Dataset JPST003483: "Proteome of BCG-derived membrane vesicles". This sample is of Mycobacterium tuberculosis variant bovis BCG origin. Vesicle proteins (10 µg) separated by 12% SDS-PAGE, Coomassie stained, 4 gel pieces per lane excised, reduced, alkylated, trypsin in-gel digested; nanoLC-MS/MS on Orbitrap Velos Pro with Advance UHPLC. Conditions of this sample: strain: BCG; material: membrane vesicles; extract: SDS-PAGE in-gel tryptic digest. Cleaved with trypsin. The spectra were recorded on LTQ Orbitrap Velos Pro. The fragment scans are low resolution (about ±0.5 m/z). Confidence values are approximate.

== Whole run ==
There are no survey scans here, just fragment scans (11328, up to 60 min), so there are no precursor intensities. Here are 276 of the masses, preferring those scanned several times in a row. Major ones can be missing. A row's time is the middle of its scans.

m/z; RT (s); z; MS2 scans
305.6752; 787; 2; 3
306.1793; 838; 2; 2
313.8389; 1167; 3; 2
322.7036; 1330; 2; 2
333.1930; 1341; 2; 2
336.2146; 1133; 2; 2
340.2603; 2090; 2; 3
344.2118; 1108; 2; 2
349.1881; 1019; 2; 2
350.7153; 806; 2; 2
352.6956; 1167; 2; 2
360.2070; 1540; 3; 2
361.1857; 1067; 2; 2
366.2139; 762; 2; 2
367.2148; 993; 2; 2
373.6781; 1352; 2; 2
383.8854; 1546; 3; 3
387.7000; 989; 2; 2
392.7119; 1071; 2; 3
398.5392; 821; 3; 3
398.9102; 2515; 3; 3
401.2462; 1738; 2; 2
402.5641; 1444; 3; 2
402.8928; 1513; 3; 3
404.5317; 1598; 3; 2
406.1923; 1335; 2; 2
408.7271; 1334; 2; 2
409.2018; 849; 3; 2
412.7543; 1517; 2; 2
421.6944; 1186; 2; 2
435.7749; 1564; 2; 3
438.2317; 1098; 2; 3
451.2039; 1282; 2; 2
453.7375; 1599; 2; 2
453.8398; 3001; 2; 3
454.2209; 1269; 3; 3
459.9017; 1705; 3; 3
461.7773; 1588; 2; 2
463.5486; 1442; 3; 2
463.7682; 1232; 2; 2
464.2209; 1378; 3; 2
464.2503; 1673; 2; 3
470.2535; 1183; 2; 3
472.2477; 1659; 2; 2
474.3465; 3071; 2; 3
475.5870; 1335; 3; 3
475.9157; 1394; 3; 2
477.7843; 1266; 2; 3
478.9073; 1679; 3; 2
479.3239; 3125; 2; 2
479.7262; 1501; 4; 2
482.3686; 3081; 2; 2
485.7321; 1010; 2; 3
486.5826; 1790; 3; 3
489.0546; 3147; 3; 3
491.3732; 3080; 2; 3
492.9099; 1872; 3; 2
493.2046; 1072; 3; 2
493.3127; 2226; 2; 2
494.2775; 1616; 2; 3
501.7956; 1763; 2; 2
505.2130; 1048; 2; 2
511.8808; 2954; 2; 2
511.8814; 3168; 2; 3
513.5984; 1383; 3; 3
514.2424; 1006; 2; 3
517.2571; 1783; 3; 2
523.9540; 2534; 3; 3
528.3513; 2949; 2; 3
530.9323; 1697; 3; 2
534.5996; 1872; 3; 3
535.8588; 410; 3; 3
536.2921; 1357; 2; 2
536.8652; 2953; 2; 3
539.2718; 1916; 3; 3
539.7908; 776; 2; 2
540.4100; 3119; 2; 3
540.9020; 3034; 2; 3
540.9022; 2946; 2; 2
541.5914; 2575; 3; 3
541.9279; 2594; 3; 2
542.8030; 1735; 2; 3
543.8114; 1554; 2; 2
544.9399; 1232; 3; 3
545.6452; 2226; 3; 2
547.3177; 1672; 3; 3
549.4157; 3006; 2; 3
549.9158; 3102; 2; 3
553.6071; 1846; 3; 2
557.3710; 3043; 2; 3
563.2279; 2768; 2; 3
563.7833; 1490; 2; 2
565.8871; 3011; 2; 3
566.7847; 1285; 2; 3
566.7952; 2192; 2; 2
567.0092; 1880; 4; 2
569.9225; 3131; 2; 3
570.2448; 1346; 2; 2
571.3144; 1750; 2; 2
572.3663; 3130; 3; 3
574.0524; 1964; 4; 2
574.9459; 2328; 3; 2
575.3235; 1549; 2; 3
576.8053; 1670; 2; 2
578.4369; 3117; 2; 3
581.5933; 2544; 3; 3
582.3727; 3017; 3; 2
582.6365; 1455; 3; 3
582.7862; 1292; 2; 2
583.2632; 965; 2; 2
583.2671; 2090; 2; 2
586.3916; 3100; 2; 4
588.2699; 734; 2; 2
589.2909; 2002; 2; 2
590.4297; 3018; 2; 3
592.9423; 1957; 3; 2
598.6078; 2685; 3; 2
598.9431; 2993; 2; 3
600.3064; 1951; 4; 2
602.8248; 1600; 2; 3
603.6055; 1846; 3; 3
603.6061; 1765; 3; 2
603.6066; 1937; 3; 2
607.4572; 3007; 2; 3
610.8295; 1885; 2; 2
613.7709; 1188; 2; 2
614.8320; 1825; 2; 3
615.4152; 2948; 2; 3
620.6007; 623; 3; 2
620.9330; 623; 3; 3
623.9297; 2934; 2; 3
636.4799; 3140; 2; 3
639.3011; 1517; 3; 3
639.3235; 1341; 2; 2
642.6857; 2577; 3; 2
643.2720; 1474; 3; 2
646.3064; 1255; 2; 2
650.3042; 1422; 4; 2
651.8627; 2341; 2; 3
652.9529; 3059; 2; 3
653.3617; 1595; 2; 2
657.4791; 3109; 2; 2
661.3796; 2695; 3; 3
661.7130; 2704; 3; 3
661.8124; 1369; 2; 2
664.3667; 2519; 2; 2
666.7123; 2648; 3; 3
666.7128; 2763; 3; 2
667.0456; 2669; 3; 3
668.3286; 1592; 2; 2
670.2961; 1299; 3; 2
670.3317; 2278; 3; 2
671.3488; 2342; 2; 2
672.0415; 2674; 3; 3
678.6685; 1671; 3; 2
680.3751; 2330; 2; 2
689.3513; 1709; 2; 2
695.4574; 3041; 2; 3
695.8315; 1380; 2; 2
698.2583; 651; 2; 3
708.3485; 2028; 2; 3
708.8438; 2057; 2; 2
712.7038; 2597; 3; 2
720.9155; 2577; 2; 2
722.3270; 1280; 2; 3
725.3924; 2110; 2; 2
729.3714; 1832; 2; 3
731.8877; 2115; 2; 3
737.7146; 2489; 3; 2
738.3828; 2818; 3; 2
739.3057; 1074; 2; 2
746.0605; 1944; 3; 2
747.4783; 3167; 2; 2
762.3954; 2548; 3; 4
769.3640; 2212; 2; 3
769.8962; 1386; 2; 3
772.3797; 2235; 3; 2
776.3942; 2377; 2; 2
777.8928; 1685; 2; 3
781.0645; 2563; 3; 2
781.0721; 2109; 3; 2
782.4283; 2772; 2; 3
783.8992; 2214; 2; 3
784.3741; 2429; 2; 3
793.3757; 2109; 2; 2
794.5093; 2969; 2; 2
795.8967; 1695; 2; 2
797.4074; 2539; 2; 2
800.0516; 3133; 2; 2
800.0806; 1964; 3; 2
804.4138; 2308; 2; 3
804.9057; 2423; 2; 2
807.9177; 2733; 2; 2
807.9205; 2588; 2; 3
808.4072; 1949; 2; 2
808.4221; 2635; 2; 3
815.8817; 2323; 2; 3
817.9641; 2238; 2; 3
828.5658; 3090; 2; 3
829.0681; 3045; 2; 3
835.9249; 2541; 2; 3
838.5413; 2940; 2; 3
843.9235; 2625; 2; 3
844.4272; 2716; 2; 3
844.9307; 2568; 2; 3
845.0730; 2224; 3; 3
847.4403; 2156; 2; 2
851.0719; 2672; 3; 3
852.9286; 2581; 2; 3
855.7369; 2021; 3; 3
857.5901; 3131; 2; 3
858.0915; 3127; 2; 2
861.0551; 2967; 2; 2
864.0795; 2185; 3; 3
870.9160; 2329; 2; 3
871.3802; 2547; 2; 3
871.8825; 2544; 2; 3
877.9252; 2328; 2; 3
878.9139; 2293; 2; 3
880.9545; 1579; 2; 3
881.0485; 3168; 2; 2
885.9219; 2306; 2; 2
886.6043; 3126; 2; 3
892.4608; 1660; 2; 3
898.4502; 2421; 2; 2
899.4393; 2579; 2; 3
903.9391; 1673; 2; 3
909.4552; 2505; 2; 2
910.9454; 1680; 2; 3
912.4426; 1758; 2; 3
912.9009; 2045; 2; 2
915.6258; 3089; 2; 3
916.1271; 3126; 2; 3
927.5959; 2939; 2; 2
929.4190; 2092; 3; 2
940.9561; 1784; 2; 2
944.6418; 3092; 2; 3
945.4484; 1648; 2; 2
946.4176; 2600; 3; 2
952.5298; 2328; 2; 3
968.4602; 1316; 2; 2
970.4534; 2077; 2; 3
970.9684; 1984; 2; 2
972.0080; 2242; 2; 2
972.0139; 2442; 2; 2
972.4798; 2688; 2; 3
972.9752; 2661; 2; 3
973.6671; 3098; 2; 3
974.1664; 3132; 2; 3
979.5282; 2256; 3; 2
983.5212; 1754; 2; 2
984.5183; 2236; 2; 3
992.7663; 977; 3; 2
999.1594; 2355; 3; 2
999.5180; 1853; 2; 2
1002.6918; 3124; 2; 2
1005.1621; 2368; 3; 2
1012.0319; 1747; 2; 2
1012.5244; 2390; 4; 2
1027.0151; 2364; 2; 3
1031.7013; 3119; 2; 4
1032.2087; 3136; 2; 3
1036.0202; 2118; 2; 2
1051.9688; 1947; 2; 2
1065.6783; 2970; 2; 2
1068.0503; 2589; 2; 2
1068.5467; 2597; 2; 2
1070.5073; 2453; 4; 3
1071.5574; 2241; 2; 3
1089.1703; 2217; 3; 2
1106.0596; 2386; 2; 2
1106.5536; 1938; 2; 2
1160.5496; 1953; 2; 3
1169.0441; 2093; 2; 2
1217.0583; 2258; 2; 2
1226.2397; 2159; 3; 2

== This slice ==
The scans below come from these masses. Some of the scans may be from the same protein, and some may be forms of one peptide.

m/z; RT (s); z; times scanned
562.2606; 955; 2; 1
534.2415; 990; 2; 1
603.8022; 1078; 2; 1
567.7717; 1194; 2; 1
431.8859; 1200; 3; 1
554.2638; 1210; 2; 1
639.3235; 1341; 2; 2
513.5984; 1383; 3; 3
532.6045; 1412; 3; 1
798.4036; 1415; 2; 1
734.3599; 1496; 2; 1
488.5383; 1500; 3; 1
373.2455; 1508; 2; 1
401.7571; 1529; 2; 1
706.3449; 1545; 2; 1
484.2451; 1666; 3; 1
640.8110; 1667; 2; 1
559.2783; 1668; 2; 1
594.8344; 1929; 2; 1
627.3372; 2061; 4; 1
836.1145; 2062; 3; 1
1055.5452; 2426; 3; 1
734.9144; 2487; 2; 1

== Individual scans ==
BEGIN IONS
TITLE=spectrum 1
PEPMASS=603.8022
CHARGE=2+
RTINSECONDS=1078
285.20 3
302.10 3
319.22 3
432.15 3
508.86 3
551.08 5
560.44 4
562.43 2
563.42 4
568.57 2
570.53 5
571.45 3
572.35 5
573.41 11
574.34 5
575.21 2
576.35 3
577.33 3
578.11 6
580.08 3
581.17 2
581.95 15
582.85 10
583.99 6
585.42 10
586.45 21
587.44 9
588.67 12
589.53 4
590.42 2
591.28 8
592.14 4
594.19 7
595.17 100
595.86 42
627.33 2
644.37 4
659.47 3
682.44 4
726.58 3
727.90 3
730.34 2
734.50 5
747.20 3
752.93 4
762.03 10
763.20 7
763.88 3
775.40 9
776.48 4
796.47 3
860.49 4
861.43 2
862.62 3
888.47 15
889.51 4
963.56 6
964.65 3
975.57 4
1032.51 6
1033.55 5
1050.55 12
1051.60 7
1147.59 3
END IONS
Explained peaks: 319.22 is y3 +SGR | 563.42 is y5 +MI | 734.50 is y7 +GN | 963.56 is y9 +TQ | 1050.55 is y10 +S | 644.37 is b6 | 775.40 is b7 +M | 888.47 is b8 +I | 975.57 is b9 +S | 627.33 is b6-NH3 | 860.49 is a8 | 595.17 is p-H2O++ | 776.48 is b7 isotope | 889.51 is b8 isotope | 964.65 is y9 isotope | 1051.60 is y10 isotope
Peptide matches: {"RSTQGNMISGR": 0.99}
Protein: Proteasome subunit beta (prcB, P9WHT9)

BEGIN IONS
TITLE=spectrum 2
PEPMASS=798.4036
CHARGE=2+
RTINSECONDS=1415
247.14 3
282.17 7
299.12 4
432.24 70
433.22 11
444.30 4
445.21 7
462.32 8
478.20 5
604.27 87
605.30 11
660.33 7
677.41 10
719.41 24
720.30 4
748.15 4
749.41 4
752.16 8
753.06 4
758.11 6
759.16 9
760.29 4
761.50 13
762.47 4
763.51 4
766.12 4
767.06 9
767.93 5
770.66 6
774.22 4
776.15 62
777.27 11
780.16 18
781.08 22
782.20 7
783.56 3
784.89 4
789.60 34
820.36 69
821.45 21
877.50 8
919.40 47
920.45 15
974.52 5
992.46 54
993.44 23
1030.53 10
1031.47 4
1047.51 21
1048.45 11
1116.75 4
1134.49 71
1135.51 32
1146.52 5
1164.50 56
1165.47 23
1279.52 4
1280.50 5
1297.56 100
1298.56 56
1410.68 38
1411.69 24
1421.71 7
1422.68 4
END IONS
Explained peaks: 432.24 is y4 | 604.27 is y6 +GD | 719.41 is y7 +D | 820.36 is y8 +T | 919.40 is y9 +V | 1047.51 is y10 +Q | 1134.49 is y11 +S | 1297.56 is y12 +Y | 1410.68 is y13 +L | 299.12 is b2 +(+57.02)-KL | 462.32 is b3 +Y | 677.41 is b5 +SQ | 877.50 is b7 +VT | 992.46 is b8 +D | 1164.50 is b10 +GD | 1421.71 is b13 +SGL | 1030.53 is y10-NH3 | 1279.52 is y12-H2O | 282.17 is b2-NH3 | 444.30 is b3-H2O | 445.21 is b3-NH3 | 660.33 is b5-NH3 | 974.52 is b8-H2O | 1146.52 is b10-H2O | 789.60 is p-H2O++ | 433.22 is y4 isotope | 605.30 is y6 isotope | 720.30 is y7 isotope | 821.45 is y8 isotope | 920.45 is y9 isotope | 993.44 is b8 isotope | 1048.45 is y10 isotope | 1135.51 is y11 isotope | 1165.47 is b10 isotope | 1298.56 is y12 isotope | 1411.69 is y13 isotope | 1422.68 is b13 isotope
Peptide matches: {"(+57.02)-KLYSQVTDGDSGLR": 0.65, "K(+57.02)LYSQVTDGDSGLR": 0.25}
Protein: Proteasome subunit beta (prcB, P9WHT9)

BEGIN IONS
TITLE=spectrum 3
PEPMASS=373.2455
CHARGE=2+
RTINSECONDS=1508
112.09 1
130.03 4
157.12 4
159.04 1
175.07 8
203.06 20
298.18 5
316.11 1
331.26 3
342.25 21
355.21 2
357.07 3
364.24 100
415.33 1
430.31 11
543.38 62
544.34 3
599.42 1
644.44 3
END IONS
Explained peaks: 331.26 is y3 +ALK | 430.31 is y4 +V | 543.38 is y5 +I | 644.44 is y6 +T | 203.06 is b2 +TT | 415.33 is b4 +IV | 599.42 is b6 +AL | 130.03 is y1-NH3 | 298.18 is b3-H2O | 175.07 is a2 | 364.24 is p-H2O++ | 544.34 is y5 isotope
Peptide matches: {"TTIVALK": 0.99}
Protein: Proteasome subunit beta (prcB, P9WHT9)

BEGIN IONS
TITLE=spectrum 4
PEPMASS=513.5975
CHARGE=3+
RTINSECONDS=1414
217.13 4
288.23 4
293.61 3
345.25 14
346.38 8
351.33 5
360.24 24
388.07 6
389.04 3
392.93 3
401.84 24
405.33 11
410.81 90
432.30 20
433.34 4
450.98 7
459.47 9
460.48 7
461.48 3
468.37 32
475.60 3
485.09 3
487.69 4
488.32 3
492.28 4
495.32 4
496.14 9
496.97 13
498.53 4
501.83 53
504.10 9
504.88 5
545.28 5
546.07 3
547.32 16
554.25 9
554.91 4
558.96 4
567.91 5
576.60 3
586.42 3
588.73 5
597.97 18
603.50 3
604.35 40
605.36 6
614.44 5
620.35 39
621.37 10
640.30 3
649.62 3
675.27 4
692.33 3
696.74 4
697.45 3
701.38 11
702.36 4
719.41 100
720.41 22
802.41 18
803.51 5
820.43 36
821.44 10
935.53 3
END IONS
Explained peaks: 288.23 is y2 +LR | 345.25 is y3 +G | 432.30 is y4 +S | 547.32 is y5 +D | 604.35 is y6 +G | 820.43 is y8 +TD | 567.91 is y11++ +SQV | 405.33 is b3 +KLY | 492.28 is b4 +S | 620.35 is b5 +Q | 935.53 is b8 +VTD | 468.37 is b8++ | 496.97 is b9++ +G | 554.25 is b10++ +D | 597.97 is b11++ +S | 586.42 is y6-H2O | 459.47 is b8-H2O++ | 360.24 is y7++ or b6++ | 401.84 is b7-H2O++ or y8-H2O++ | 410.81 is y8++ or b7++ | 701.38 is y7-H2O or b6-H2O | 719.41 is y7 or b6 | 802.41 is y8-H2O or b7-H2O | 433.34 is y4 isotope | 605.36 is y6 isotope | 621.37 is b5 isotope | 821.44 is y8 isotope
Peptide matches: {"KLYSQVTDGDSGLR": 0.99}
Protein: Proteasome subunit beta (prcB, P9WHT9)

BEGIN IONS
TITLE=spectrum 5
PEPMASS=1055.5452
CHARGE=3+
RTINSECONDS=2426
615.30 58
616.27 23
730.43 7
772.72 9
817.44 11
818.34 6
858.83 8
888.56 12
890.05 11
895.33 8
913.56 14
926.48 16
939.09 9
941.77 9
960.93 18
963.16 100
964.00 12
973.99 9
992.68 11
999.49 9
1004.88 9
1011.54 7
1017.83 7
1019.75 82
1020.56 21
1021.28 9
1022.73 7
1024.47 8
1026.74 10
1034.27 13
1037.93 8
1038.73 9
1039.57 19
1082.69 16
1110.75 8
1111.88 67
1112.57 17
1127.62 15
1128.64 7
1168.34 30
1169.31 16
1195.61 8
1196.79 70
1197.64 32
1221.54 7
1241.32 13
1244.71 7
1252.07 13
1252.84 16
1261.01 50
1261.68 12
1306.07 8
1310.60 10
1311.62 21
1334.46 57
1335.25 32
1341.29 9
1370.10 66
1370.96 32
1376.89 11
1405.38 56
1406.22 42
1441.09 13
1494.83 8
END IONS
Explained peaks: 615.30 is y6 | 730.43 is y7 +D | 817.44 is y8 +S | 888.56 is y9 +A | 1082.69 is y10 +H(+57.02) | 1195.61 is y11 +I | 1310.60 is y12 +D | 963.16 is y18++ | 1019.75 is y19++ +L | 1111.88 is y21++ +LA | 1168.34 is y22++ +L | 1196.79 is y23++ +G | 1261.01 is y24++ +Q | 1334.46 is y25++ +M(+15.99) | 890.05 is y25+++ | 1370.10 is y26++ +A | 1405.38 is y27++ +A | 1441.09 is y28++ +A | 1127.62 is b12 | 926.48 is b10-NH3 | 1039.57 is b11-NH3 | 1110.75 is b12-NH3 | 616.27 is y6 isotope | 818.34 is y8 isotope | 1128.64 is b12 isotope
Peptide matches: {"GNLAAAM(+15.99)QGLLALPLLAGYDIH(+57.02)ASDPQSAGR": 0.85}
Protein: Proteasome subunit beta (prcB, P9WHT9)

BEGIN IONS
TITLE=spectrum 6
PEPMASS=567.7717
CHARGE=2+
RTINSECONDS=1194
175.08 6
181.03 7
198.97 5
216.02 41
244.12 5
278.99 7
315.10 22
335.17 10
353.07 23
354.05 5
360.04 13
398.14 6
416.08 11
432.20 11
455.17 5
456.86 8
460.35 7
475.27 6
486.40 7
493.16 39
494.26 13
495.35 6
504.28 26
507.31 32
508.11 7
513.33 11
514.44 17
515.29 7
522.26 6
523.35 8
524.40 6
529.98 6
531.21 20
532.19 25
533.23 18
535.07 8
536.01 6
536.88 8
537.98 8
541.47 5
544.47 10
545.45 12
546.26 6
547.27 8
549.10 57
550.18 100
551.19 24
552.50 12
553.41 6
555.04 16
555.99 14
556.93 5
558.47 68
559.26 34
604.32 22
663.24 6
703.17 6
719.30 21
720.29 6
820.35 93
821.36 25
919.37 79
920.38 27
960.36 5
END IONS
Against scan 4, this peptide measures about 404.24 Da lighter. The peaks in common include that scan's y4, y5, y6 and y8. Shifted by that mass: scan 4's b5 to 216.02 (b2 here), b8 to 531.21 (b5 here).
Explained peaks: 175.08 is y1 +R | 432.20 is y4 +SGL | 547.27 is y5 +D | 604.32 is y6 +G | 719.30 is y7 +D | 360.04 is y7++ | 820.35 is y8 +T | 919.37 is y9 +V | 460.35 is y9++ | 216.02 is b2 +SQ | 315.10 is b3 +V | 416.08 is b4 +T | 531.21 is b5 +D | 703.17 is b7 +GD | 960.36 is b10 +SGL | 198.97 is b2-NH3 | 398.14 is b4-H2O | 558.47 is p-H2O++ | 720.29 is y7 isotope | 821.36 is y8 isotope | 920.38 is y9 isotope
Peptide matches: {"SQVTDGDSGLR": 0.99}
Protein: Proteasome subunit beta (prcB, P9WHT9)

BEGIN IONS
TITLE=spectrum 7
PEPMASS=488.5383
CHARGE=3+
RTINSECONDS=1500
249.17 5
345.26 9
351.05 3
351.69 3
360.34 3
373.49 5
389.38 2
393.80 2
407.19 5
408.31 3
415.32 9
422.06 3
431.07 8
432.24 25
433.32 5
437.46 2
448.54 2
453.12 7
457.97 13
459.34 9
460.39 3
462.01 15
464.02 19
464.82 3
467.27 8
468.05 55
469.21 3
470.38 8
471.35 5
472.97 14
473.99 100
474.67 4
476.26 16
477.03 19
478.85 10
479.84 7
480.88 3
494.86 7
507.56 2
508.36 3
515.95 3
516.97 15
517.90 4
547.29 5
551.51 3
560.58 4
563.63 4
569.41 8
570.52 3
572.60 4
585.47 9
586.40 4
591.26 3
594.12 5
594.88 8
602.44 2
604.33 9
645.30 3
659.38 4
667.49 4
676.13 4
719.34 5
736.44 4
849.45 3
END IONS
Explained peaks: none
Peptide matches: none found

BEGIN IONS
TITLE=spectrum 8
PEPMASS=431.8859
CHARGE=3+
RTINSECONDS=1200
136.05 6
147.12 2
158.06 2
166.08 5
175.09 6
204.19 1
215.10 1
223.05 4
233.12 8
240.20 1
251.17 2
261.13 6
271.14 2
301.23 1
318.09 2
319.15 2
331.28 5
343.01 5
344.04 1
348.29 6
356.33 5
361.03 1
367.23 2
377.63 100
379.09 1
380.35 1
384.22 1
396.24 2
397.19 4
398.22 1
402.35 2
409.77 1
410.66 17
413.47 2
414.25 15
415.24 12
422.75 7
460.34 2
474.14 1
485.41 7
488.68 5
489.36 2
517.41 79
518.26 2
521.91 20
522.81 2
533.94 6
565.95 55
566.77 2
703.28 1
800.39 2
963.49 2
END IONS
Explained peaks: 175.09 is y1 +R | 331.28 is y2 +R | 166.08 is y2++ | 410.66 is y7++ | 488.68 is y9++ +GV | 517.41 is y10++ +G | 565.95 is y11++ +P | 377.63 is y11+++ | 261.13 is b2 +YP | 318.09 is b3 +G | 396.24 is b8++ | 963.49 is b10 +GD | 485.41 is y4-H2O | 233.12 is a2
Peptide matches: {"YPGGVVM(+15.99)AGDRR": 0.99}
Protein: Proteasome subunit beta (prcB, P9WHT9)

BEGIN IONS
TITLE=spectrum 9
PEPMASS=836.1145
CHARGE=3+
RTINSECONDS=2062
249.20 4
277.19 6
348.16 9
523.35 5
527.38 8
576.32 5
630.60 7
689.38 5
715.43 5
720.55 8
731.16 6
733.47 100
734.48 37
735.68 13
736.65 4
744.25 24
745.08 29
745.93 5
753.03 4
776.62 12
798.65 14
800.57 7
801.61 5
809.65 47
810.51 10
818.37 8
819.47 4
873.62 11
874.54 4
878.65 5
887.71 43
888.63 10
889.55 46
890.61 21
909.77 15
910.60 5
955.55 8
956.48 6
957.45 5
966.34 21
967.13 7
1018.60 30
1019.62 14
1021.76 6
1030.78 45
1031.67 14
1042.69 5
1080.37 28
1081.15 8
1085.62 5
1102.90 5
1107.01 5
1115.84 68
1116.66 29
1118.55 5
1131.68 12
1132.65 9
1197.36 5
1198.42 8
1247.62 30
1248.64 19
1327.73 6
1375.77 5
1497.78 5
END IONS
Explained peaks: 523.35 is y5 | 733.47 is y7 +PL | 889.55 is y9 +GV | 1018.60 is y10 +E | 1131.68 is y11 +L | 630.60 is y12++ +K | 776.62 is y14++ +YE | 909.77 is y16++ +EH | 966.34 is y17++ +L | 1030.78 is y18++ +E | 1080.37 is y19++ +V | 720.55 is y19+++ | 1115.84 is y20++ +A | 744.25 is y20+++ | 1197.36 is y21++ +Y | 798.65 is y21+++ | 277.19 is b2 +LY | 348.16 is b3 +A | 576.32 is b5 +VE | 689.38 is b6 +L | 818.37 is b7 +E | 955.55 is b8 +H | 1118.55 is b9 +Y | 1247.62 is b10 +E | 1375.77 is b11 +K | 809.65 is b13++ +LE | 887.71 is b15++ +GV | 715.43 is y7-H2O | 1021.76 is y18-H2O++ | 878.65 is b15-H2O++ | 249.20 is a2 | 745.08 is b12++ or b19+++ | 734.48 is y7 isotope | 819.47 is b7 isotope | 890.61 is y9 isotope | 956.48 is b8 isotope | 1019.62 is y10 isotope | 1132.65 is y11 isotope | 1248.64 is b10 isotope
Peptide matches: {"LYAVELEHYEKLEGVPLTFAGK": 0.99}
Protein: Proteasome subunit beta (prcB, P9WHT9)

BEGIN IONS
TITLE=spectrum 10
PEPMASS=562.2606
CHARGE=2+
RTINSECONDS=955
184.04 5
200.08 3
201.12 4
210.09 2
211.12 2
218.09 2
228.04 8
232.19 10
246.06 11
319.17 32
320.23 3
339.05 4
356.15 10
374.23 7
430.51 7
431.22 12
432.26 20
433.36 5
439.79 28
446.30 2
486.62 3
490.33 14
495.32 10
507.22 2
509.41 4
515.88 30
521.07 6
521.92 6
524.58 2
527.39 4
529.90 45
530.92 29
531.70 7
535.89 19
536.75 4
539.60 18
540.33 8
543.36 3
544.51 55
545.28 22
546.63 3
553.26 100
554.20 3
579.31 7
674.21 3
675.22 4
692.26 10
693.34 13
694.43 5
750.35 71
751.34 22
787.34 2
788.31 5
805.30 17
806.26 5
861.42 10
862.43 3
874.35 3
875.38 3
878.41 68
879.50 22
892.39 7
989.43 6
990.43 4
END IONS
Against scan 1, the neutral mass is about 83.08 Da lighter. Recurring here: that scan's y3. Shifted by that mass: scan 1's b7 to 692.26 (b6 here), b8 to 805.30 (b7 here), b9 to 892.39 (b8 here).
Explained peaks: 232.19 is y2 +GR | 319.17 is y3 +S | 432.26 is y4 +I | 579.31 is y5 +M(+15.99) | 693.34 is y6 +N | 750.35 is y7 +G | 878.41 is y8 +Q | 439.79 is y8++ | 490.33 is y9++ +T | 246.06 is b2 +(+57.02)-ST | 374.23 is b3 +Q | 431.22 is b4 +G | 545.28 is b5 +N | 692.26 is b6 +M(+15.99) | 805.30 is b7 +I | 892.39 is b8 +S | 861.42 is y8-NH3 | 228.04 is b2-H2O | 356.15 is b3-H2O | 674.21 is b6-H2O | 675.22 is b6-NH3 | 787.34 is b7-H2O | 788.31 is b7-NH3 | 874.35 is b8-H2O | 218.09 is a2 | 553.26 is p-H2O++ | 433.36 is y4 isotope | 694.43 is y6 isotope | 751.34 is y7 isotope | 806.26 is b7 isotope | 862.43 is y8-NH3 isotope | 879.50 is y8 isotope
Peptide matches: {"(+57.02)-STQGNM(+15.99)ISGR": 0.85}
Protein: Proteasome subunit beta (prcB, P9WHT9)

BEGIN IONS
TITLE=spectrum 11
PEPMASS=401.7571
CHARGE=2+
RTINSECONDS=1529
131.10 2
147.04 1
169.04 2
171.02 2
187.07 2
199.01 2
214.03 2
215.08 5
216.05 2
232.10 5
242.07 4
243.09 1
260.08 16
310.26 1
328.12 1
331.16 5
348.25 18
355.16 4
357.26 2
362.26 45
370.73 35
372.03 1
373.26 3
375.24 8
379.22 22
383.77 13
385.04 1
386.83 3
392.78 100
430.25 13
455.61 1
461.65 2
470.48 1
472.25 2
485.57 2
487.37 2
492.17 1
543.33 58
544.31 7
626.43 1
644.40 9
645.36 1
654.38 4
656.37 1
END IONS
Relative to scan 3, this peptide measures about 57.02 Da heavier. Recurring here: that scan's y3, y4, y5 and y6.
Explained peaks: 331.16 is y3 +ALK | 430.25 is y4 +V | 543.33 is y5 +I | 644.40 is y6 +T | 242.07 is b3-H2O | 355.16 is b4-H2O | 232.10 is a3 | 260.08 is b3 or y2 | 392.78 is p-H2O++ | 544.31 is y5 isotope | 645.36 is y6 isotope
Peptide matches: {"GTTIVALK": 0.99}
Protein: Proteasome subunit beta (prcB, P9WHT9)

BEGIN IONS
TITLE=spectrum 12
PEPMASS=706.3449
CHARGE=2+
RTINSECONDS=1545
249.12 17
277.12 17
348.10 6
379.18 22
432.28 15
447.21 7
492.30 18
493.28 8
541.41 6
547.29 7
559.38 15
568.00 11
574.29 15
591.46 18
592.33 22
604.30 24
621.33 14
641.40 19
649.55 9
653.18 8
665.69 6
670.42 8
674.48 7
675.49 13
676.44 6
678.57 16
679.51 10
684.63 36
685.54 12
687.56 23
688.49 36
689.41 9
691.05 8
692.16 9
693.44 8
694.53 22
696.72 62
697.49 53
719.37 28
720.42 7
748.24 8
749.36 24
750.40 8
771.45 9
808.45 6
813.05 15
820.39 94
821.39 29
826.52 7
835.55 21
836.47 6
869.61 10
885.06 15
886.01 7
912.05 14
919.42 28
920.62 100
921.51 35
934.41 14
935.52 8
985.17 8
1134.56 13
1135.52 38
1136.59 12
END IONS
Relative to scan 4, this peptide measures about 127.10 Da lighter. The peaks in common include scan 4's y4, y5, y6 and y8. Shifted by that mass: scan 4's b8 to 808.45 (b7 here).
Explained peaks: 432.28 is y4 | 547.29 is y5 +D | 604.30 is y6 +G | 719.37 is y7 +D | 820.39 is y8 +T | 919.42 is y9 +V | 1135.52 is y11 +SQ(+0.98) | 277.12 is b2 +LY | 592.33 is b5 +SQ(+0.98)V | 693.44 is b6 +T | 808.45 is b7 +D | 574.29 is b5-H2O | 249.12 is a2 | 720.42 is y7 isotope | 821.39 is y8 isotope | 1136.59 is y11 isotope
Peptide matches: {"LYSQ(+0.98)VTDGDSGLR": 0.60, "LYSQVTDGDSGLR at M+1": 0.25}
Protein: Proteasome subunit beta (prcB, P9WHT9)

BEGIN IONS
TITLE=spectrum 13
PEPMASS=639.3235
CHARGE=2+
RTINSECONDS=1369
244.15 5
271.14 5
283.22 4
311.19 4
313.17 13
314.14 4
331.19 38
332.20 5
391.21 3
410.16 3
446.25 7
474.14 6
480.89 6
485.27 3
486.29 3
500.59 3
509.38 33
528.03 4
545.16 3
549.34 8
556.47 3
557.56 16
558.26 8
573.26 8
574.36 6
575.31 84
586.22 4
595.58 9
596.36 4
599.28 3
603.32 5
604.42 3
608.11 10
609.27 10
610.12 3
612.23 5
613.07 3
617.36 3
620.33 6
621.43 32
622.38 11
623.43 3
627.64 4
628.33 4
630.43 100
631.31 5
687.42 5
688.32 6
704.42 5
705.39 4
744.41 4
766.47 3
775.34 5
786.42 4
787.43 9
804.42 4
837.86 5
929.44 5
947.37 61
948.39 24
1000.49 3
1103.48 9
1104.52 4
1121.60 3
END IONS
Against scan 8, the neutral mass is about 16.00 Da lighter. Shared peaks include that scan's y2. Shifted by that mass, divided by the ion's charge: scan 8's b10 to 947.37, y10++ to 509.38, y11++ to 557.56.
Explained peaks: 331.19 is y2 +RR | 804.42 is y7 | 509.38 is y10++ +GGV | 557.56 is y11++ +P | 474.14 is b5 | 573.26 is b6 +V | 704.42 is b7 +M | 775.34 is b8 +A | 947.37 is b10 +GD | 1103.48 is b11 +R | 313.17 is y2-H2O | 485.27 is y4-H2O | 486.29 is y4-NH3 | 688.32 is y6-NH3 | 786.42 is y7-H2O | 787.43 is y7-NH3 | 1000.49 is y10-NH3 | 929.44 is b10-H2O | 630.43 is p-H2O++ | 948.39 is b10 isotope | 1104.52 is b11 isotope
Peptide matches: {"YPGGVVMAGDRR": 0.99}
Protein: Proteasome subunit beta (prcB, P9WHT9)

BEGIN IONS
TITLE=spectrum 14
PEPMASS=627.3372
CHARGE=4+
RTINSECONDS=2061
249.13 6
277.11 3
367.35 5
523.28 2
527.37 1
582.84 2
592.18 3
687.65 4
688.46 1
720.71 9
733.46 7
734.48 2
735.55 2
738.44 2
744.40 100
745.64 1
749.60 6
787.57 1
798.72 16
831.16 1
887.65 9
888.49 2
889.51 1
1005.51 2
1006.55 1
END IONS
The same neutral mass as scan 9, at another charge and at about the same time. The peaks in common include scan 9's b2, b15++, y7, y19+++, y20+++ and y21+++.
Explained peaks: 733.46 is y7 | 367.35 is y7++ | 687.65 is y18+++ | 720.71 is y19+++ +V | 744.40 is y20+++ +A | 798.72 is y21+++ +Y | 277.11 is b2 +LY | 887.65 is b15++ | 592.18 is b15+++ | 249.13 is a2 | 734.48 is y7 isotope
Peptide matches: {"LYAVELEHYEKLEGVPLTFAGK": 0.90}
Protein: Proteasome subunit beta (prcB, P9WHT9)

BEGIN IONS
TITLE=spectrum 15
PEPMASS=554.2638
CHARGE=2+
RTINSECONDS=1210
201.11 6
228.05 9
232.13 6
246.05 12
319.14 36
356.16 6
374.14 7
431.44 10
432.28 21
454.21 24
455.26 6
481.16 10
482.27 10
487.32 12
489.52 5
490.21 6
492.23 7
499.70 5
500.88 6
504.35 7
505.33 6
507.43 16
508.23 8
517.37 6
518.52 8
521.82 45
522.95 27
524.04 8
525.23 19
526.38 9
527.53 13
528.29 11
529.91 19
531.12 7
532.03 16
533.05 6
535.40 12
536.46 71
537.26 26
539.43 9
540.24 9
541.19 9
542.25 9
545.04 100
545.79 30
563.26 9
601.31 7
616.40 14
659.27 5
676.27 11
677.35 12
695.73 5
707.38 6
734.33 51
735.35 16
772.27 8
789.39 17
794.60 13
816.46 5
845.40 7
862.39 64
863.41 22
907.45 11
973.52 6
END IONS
Compared with scan 10, this peptide measures about 15.99 Da lighter. Shared peaks include that scan's b2, b3, y2, y3 and y4. Shifted by that mass: scan 10's b6 to 676.27, b7 to 789.39, y5 to 563.26, y6 to 677.35, y7 to 734.33.
Explained peaks: 232.13 is y2 +GR | 319.14 is y3 +S | 432.28 is y4 +I | 563.26 is y5 +M | 677.35 is y6 +N | 734.33 is y7 +G | 862.39 is y8 +Q | 482.27 is y9++ +T | 246.05 is b2 +(+57.02)-ST | 374.14 is b3 +Q | 676.27 is b6 +GNM | 789.39 is b7 +I | 845.40 is y8-NH3 | 228.05 is b2-H2O | 356.16 is b3-H2O | 772.27 is b7-NH3 | 545.04 is p-H2O++ | 735.35 is y7 isotope | 863.41 is y8 isotope
Peptide matches: {"(+57.02)-STQGNMISGR": 0.85}
Protein: Proteasome subunit beta (prcB, P9WHT9)

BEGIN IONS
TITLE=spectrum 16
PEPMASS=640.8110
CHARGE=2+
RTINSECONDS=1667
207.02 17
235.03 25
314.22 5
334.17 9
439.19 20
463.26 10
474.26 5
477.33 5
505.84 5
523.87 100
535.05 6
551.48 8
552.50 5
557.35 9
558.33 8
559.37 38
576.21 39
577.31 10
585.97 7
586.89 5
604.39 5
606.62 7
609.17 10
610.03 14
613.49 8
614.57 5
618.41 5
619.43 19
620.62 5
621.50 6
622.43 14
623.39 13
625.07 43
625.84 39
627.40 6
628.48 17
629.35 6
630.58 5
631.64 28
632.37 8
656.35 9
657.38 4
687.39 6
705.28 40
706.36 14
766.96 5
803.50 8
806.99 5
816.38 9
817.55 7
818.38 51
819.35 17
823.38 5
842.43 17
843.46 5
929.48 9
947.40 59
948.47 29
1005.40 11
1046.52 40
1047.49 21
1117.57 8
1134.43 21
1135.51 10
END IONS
Explained peaks: 439.19 is y3 +YEK | 705.28 is y5 +EH | 818.38 is y6 +L | 947.40 is y7 +E | 474.26 is y7++ | 1046.52 is y8 +V | 523.87 is y8++ | 1117.57 is y9 +A | 559.37 is y9++ | 235.03 is b2 +YA | 334.17 is b3 +V | 463.26 is b4 +E | 842.43 is b7 +LEH | 1005.40 is b8 +Y | 1134.43 is b9 +E | 929.48 is y7-H2O | 207.02 is a2 | 576.21 is y4 or b5 | 631.64 is p-H2O++ | 706.36 is y5 isotope | 819.35 is y6 isotope | 843.46 is b7 isotope | 948.47 is y7 isotope | 1047.49 is y8 isotope | 1135.51 is b9 isotope
Peptide matches: {"YAVELEHYEK": 0.99}
Protein: Proteasome subunit beta (prcB, P9WHT9)

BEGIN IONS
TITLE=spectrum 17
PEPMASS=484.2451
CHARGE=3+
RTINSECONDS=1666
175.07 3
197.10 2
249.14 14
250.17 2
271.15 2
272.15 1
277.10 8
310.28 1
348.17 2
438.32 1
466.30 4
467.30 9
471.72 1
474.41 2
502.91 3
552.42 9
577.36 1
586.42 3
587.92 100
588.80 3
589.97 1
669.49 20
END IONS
Relative to scan 9, this peptide measures about 1055.61 Da lighter. Shared peaks include that scan's b2. Shifted by that mass, divided by the ion's charge: scan 9's y18++ to 502.91 (y7++ here), y19++ to 552.42 (y8++ here), y20++ to 587.92 (y9++ here), y21++ to 669.49 (y10++ here).
Explained peaks: 502.91 is y7++ | 552.42 is y8++ +V | 587.92 is y9++ +A | 669.49 is y10++ +Y | 277.10 is b2 +LY | 249.14 is a2
Peptide matches: {"LYAVELEH(+57.02)YEK": 0.50, "LYAVELEHYE(+57.02)K": 0.10, "LYAVELE(+57.02)HYEK": 0.10}
Protein: Proteasome subunit beta (prcB, P9WHT9), if the peptide is right

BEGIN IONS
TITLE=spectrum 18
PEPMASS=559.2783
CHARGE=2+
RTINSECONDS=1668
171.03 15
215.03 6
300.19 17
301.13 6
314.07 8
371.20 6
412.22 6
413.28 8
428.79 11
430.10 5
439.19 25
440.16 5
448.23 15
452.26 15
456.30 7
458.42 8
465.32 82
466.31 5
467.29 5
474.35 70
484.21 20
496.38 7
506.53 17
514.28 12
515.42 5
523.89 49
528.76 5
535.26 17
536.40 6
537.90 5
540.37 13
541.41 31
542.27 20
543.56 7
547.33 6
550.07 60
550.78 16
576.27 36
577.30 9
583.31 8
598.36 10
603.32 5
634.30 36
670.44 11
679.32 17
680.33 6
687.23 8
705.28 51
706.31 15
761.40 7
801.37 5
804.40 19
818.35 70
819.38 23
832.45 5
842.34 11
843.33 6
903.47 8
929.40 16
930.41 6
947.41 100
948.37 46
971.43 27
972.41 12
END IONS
Relative to scan 16, the neutral mass is about 163.07 Da lighter. The peaks in common include scan 16's y3, y5, y6, y7, y7++ and y8++. Moved by the same mass: that scan's b3 to 171.03 (b2 here), b4 to 300.19 (b3 here), b7 to 679.32 (b6 here), b8 to 842.34 (b7 here), b9 to 971.43 (b8 here).
Explained peaks: 439.19 is y3 +YEK | 576.27 is y4 +H | 705.28 is y5 +E | 818.35 is y6 +L | 947.41 is y7 +E | 474.35 is y7++ | 523.89 is y8++ +V | 171.03 is b2 +AV | 300.19 is b3 +E | 413.28 is b4 +L | 542.27 is b5 +E | 679.32 is b6 +H | 842.34 is b7 +Y | 971.43 is b8 +E | 687.23 is y5-H2O | 801.37 is y6-NH3 | 929.40 is y7-H2O | 514.28 is a5 | 550.07 is p-H2O++ | 440.16 is y3 isotope | 577.30 is y4 isotope | 680.33 is b6 isotope | 706.31 is y5 isotope | 819.38 is y6 isotope | 843.33 is b7 isotope | 948.37 is y7 isotope | 972.41 is b8 isotope
Peptide matches: {"AVELEHYEK": 0.99}
Protein: Proteasome subunit beta (prcB, P9WHT9)

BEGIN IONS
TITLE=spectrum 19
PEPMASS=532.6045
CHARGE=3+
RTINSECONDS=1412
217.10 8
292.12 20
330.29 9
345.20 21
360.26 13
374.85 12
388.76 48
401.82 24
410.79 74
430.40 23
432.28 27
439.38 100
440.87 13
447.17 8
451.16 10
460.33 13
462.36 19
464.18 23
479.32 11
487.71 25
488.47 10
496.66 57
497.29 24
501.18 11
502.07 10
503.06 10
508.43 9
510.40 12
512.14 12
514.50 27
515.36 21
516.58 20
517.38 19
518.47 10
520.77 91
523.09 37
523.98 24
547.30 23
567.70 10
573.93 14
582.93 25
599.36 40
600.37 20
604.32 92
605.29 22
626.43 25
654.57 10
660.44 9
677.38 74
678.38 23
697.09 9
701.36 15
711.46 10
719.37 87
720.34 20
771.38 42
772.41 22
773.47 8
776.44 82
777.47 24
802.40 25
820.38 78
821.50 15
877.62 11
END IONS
Explained peaks: 345.20 is y3 +GLR | 432.28 is y4 +S | 217.10 is y4++ | 547.30 is y5 +D | 604.32 is y6 +G | 719.37 is y7 +D | 360.26 is y7++ | 820.38 is y8 +T | 410.79 is y8++ | 460.33 is y9++ +V | 567.70 is y11++ +SQ | 462.36 is b3 +(+57.02)-KLY | 677.38 is b5 +SQ | 776.44 is b6 +V | 388.76 is b6++ | 439.38 is b7++ +T | 496.66 is b8++ +D | 582.93 is b10++ +GD | 626.43 is b11++ +S | 711.46 is b13++ +GL | 430.40 is b7-H2O++ | 605.29 is y6 isotope | 678.38 is b5 isotope | 720.34 is y7 isotope | 777.47 is b6 isotope | 821.50 is y8 isotope
Peptide matches: {"(+57.02)-KLYSQVTDGDSGLR": 0.35, "K(+57.02)LYSQVTDGDSGLR": 0.30}
Protein: Proteasome subunit beta (prcB, P9WHT9), if the peptide is right

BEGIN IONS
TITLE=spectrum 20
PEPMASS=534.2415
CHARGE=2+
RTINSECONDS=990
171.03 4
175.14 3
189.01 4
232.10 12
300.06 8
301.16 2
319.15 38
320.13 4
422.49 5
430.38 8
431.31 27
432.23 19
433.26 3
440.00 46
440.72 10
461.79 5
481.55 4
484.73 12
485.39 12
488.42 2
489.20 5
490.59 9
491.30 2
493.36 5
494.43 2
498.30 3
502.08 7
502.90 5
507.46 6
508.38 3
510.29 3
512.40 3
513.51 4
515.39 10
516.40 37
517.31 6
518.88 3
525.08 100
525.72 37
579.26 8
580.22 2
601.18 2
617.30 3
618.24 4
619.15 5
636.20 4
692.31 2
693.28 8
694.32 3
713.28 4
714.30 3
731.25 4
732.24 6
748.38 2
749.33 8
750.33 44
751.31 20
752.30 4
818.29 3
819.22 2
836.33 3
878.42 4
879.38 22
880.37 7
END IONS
Against scan 10, this peptide measures about 56.04 Da lighter. Recurring here: scan 10's y2, y3, y4, y5, y6, y7, y8++ and y9++. Shifted by that mass: that scan's b5 to 489.20, b6 to 636.20, b7 to 749.33, b8 to 836.33.
Explained peaks: 175.14 is y1 +R | 232.10 is y2 +G | 319.15 is y3 +S | 432.23 is y4 +I | 579.26 is y5 +M(+15.99) | 693.28 is y6 +N | 750.33 is y7 +G | 879.38 is y8 +Q(+0.98) | 440.00 is y8++ | 490.59 is y9++ +T | 189.01 is b2 +ST | 489.20 is b5 +Q(+0.98)GN | 636.20 is b6 +M(+15.99) | 749.33 is b7 +I | 836.33 is b8 +S | 431.31 is y8-H2O++ | 171.03 is b2-H2O | 300.06 is b3-H2O | 618.24 is b6-H2O | 619.15 is b6-NH3 | 731.25 is b7-H2O | 818.29 is b8-H2O | 525.08 is p-H2O++ | 433.26 is y4 isotope | 580.22 is y5 isotope | 694.32 is y6 isotope | 751.31 is y7 isotope | 880.37 is y8 isotope
Peptide matches: {"STQ(+0.98)GNM(+15.99)ISGR": 0.90, "STQGN(+0.98)M(+15.99)ISGR": 0.10}
Protein: Proteasome subunit beta (prcB, P9WHT9)

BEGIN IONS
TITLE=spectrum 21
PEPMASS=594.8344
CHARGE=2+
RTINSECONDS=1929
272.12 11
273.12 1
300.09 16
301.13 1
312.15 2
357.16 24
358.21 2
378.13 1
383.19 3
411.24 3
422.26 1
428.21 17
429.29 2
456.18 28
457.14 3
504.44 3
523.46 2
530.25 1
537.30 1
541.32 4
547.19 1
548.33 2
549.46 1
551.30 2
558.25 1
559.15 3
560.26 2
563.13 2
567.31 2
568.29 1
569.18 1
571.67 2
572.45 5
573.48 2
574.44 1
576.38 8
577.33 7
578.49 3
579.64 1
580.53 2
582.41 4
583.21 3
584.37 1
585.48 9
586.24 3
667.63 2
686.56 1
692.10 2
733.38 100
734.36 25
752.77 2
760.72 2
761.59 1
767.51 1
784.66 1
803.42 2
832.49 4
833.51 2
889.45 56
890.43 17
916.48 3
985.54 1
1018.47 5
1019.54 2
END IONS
Relative to scan 9, this peptide measures about 1317.67 Da lighter. The peaks in common include scan 9's y7, y9 and y10.
Explained peaks: 733.38 is y7 | 832.49 is y8 +V | 889.45 is y9 +G | 1018.47 is y10 +E | 300.09 is b2 +(+57.02)-LE | 357.16 is b3 +G | 456.18 is b4 +V | 272.12 is a2 | 428.21 is a4 | 358.21 is b3 isotope | 457.14 is b4 isotope | 734.36 is y7 isotope | 833.51 is y8 isotope | 890.43 is y9 isotope | 1019.54 is y10 isotope
Peptide matches: {"(+57.02)-LEGVPLTFAGK": 0.85}
Protein: Proteasome subunit beta (prcB, P9WHT9)

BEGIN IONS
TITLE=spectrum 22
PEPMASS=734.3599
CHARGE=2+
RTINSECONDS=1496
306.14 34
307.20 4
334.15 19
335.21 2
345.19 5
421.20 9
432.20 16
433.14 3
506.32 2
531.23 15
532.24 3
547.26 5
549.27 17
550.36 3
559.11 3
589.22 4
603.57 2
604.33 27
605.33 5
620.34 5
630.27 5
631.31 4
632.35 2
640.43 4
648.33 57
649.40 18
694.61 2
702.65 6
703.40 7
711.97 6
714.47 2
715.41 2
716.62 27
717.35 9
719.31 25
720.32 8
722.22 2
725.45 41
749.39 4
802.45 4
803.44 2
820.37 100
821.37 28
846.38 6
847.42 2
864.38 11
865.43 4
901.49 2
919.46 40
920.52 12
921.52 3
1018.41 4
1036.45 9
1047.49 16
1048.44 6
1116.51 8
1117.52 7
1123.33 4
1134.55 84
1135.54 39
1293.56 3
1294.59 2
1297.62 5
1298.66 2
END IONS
Against scan 4, this peptide measures about 71.07 Da lighter. Recurring here: scan 4's y3, y4, y5, y6 and y8. Shifted by that mass: that scan's b3 to 334.15 (b2 here), b4 to 421.20 (b3 here), b5 to 549.27 (b4 here), b8 to 864.38 (b7 here).
Explained peaks: 345.19 is y3 +GLR | 432.20 is y4 +S | 547.26 is y5 +D | 604.33 is y6 +G | 719.31 is y7 +D | 820.37 is y8 +T | 919.46 is y9 +V | 1047.49 is y10 +Q | 1134.55 is y11 +S | 1297.62 is y12 +Y | 334.15 is b2 +(+57.02)-LY | 421.20 is b3 +S | 549.27 is b4 +Q | 648.33 is b5 +V | 749.39 is b6 +T | 864.38 is b7 +D | 1036.45 is b9 +GD | 1293.56 is b12 +SGL | 802.45 is y8-H2O | 901.49 is y9-H2O | 1116.51 is y11-H2O | 531.23 is b4-H2O | 630.27 is b5-H2O | 846.38 is b7-H2O | 1018.41 is b9-H2O | 306.14 is a2 | 620.34 is a5 | 725.45 is p-H2O++ | 433.14 is y4 isotope | 550.36 is b4 isotope | 605.33 is y6 isotope | 720.32 is y7 isotope | 821.37 is y8 isotope | 865.43 is b7 isotope | 920.52 is y9 isotope | 1048.44 is y10 isotope | 1135.54 is y11 isotope | 1294.59 is b12 isotope | 1298.66 is y12 isotope
Peptide matches: {"(+57.02)-LYSQVTDGDSGLR": 0.80}
Protein: Proteasome subunit beta (prcB, P9WHT9), if the peptide is right

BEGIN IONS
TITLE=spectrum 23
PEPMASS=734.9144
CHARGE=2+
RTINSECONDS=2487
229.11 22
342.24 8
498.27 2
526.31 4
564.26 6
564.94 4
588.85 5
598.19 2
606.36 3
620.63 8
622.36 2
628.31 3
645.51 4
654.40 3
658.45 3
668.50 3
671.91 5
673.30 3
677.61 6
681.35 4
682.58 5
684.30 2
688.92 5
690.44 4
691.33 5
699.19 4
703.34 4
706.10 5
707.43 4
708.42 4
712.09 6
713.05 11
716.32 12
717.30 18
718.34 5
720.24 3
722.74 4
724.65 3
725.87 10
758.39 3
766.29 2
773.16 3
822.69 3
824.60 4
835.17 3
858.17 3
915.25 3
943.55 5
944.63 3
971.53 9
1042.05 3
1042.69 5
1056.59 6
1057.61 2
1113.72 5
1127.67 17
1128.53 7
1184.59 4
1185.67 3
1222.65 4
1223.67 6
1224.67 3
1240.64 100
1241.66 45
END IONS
Explained peaks: 229.11 is y2 +PL | 342.24 is y3 +L | 526.31 is y5 +LA | 824.60 is y8 +QGL | 971.53 is y9 +M(+15.99) | 1042.69 is y10 +A | 1113.72 is y11 +A | 498.27 is b6 | 943.55 is b10 | 1056.59 is b11 +L | 1127.67 is b12 +A | 1240.64 is b13 +L | 628.31 is b7-NH3 | 1222.65 is b13-H2O | 1223.67 is b13-NH3 | 725.87 is p-H2O++ | 944.63 is b10 isotope | 1057.61 is b11 isotope | 1128.53 is b12 isotope | 1224.67 is b13-NH3 isotope | 1241.66 is b13 isotope
Peptide matches: {"GNLAAAM(+15.99)QGLLALPL": 0.99}
Protein: Proteasome subunit beta (prcB, P9WHT9)

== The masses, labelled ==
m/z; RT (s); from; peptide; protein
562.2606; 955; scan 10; (+57.02)-STQGNM(+15.99)ISGR; prcB
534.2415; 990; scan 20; STQ(+0.98)GNM(+15.99)ISGR (site uncertain); prcB
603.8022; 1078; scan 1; RSTQGNMISGR; prcB
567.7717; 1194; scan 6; SQVTDGDSGLR; prcB
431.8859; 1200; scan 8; YPGGVVM(+15.99)AGDRR; prcB
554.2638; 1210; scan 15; (+57.02)-STQGNMISGR; prcB
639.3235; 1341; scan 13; YPGGVVMAGDRR; prcB
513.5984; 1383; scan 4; KLYSQVTDGDSGLR; prcB
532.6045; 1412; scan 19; (+57.02)-KLYSQVTDGDSGLR (only a guess); prcB, if the peptide is right
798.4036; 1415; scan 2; (+57.02)-KLYSQVTDGDSGLR (site uncertain); prcB
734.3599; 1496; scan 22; (+57.02)-LYSQVTDGDSGLR (uncertain); prcB, if the peptide is right
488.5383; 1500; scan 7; not assigned; -
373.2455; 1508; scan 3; TTIVALK; prcB
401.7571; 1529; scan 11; GTTIVALK; prcB
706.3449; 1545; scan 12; LYSQ(+0.98)VTDGDSGLR (uncertain); prcB
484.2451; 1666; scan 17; LYAVELEH(+57.02)YEK (uncertain); prcB, if the peptide is right
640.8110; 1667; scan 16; YAVELEHYEK; prcB
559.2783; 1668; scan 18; AVELEHYEK; prcB
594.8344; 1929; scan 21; (+57.02)-LEGVPLTFAGK; prcB
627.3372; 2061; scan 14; LYAVELEHYEKLEGVPLTFAGK; prcB
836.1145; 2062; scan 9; LYAVELEHYEKLEGVPLTFAGK; prcB
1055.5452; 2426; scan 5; GNLAAAM(+15.99)QGLLALPLLAGYDIH(+57.02)ASDPQSAGR; prcB
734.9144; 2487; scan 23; GNLAAAM(+15.99)QGLLALPL; prcB

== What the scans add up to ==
- Scans 1, 2, 3, 4, 5, 6, 8, 9, 10, 11, 12, 13, 14, 15, 16, 18, 20, 21 and 23: 14 peptides of Proteasome subunit beta (prcB, P9WHT9). These scans cover residues 57-86, 115-136, 146-176 and 209-222 of its 291 residues. Scans 17, 19 and 22 may belong here too.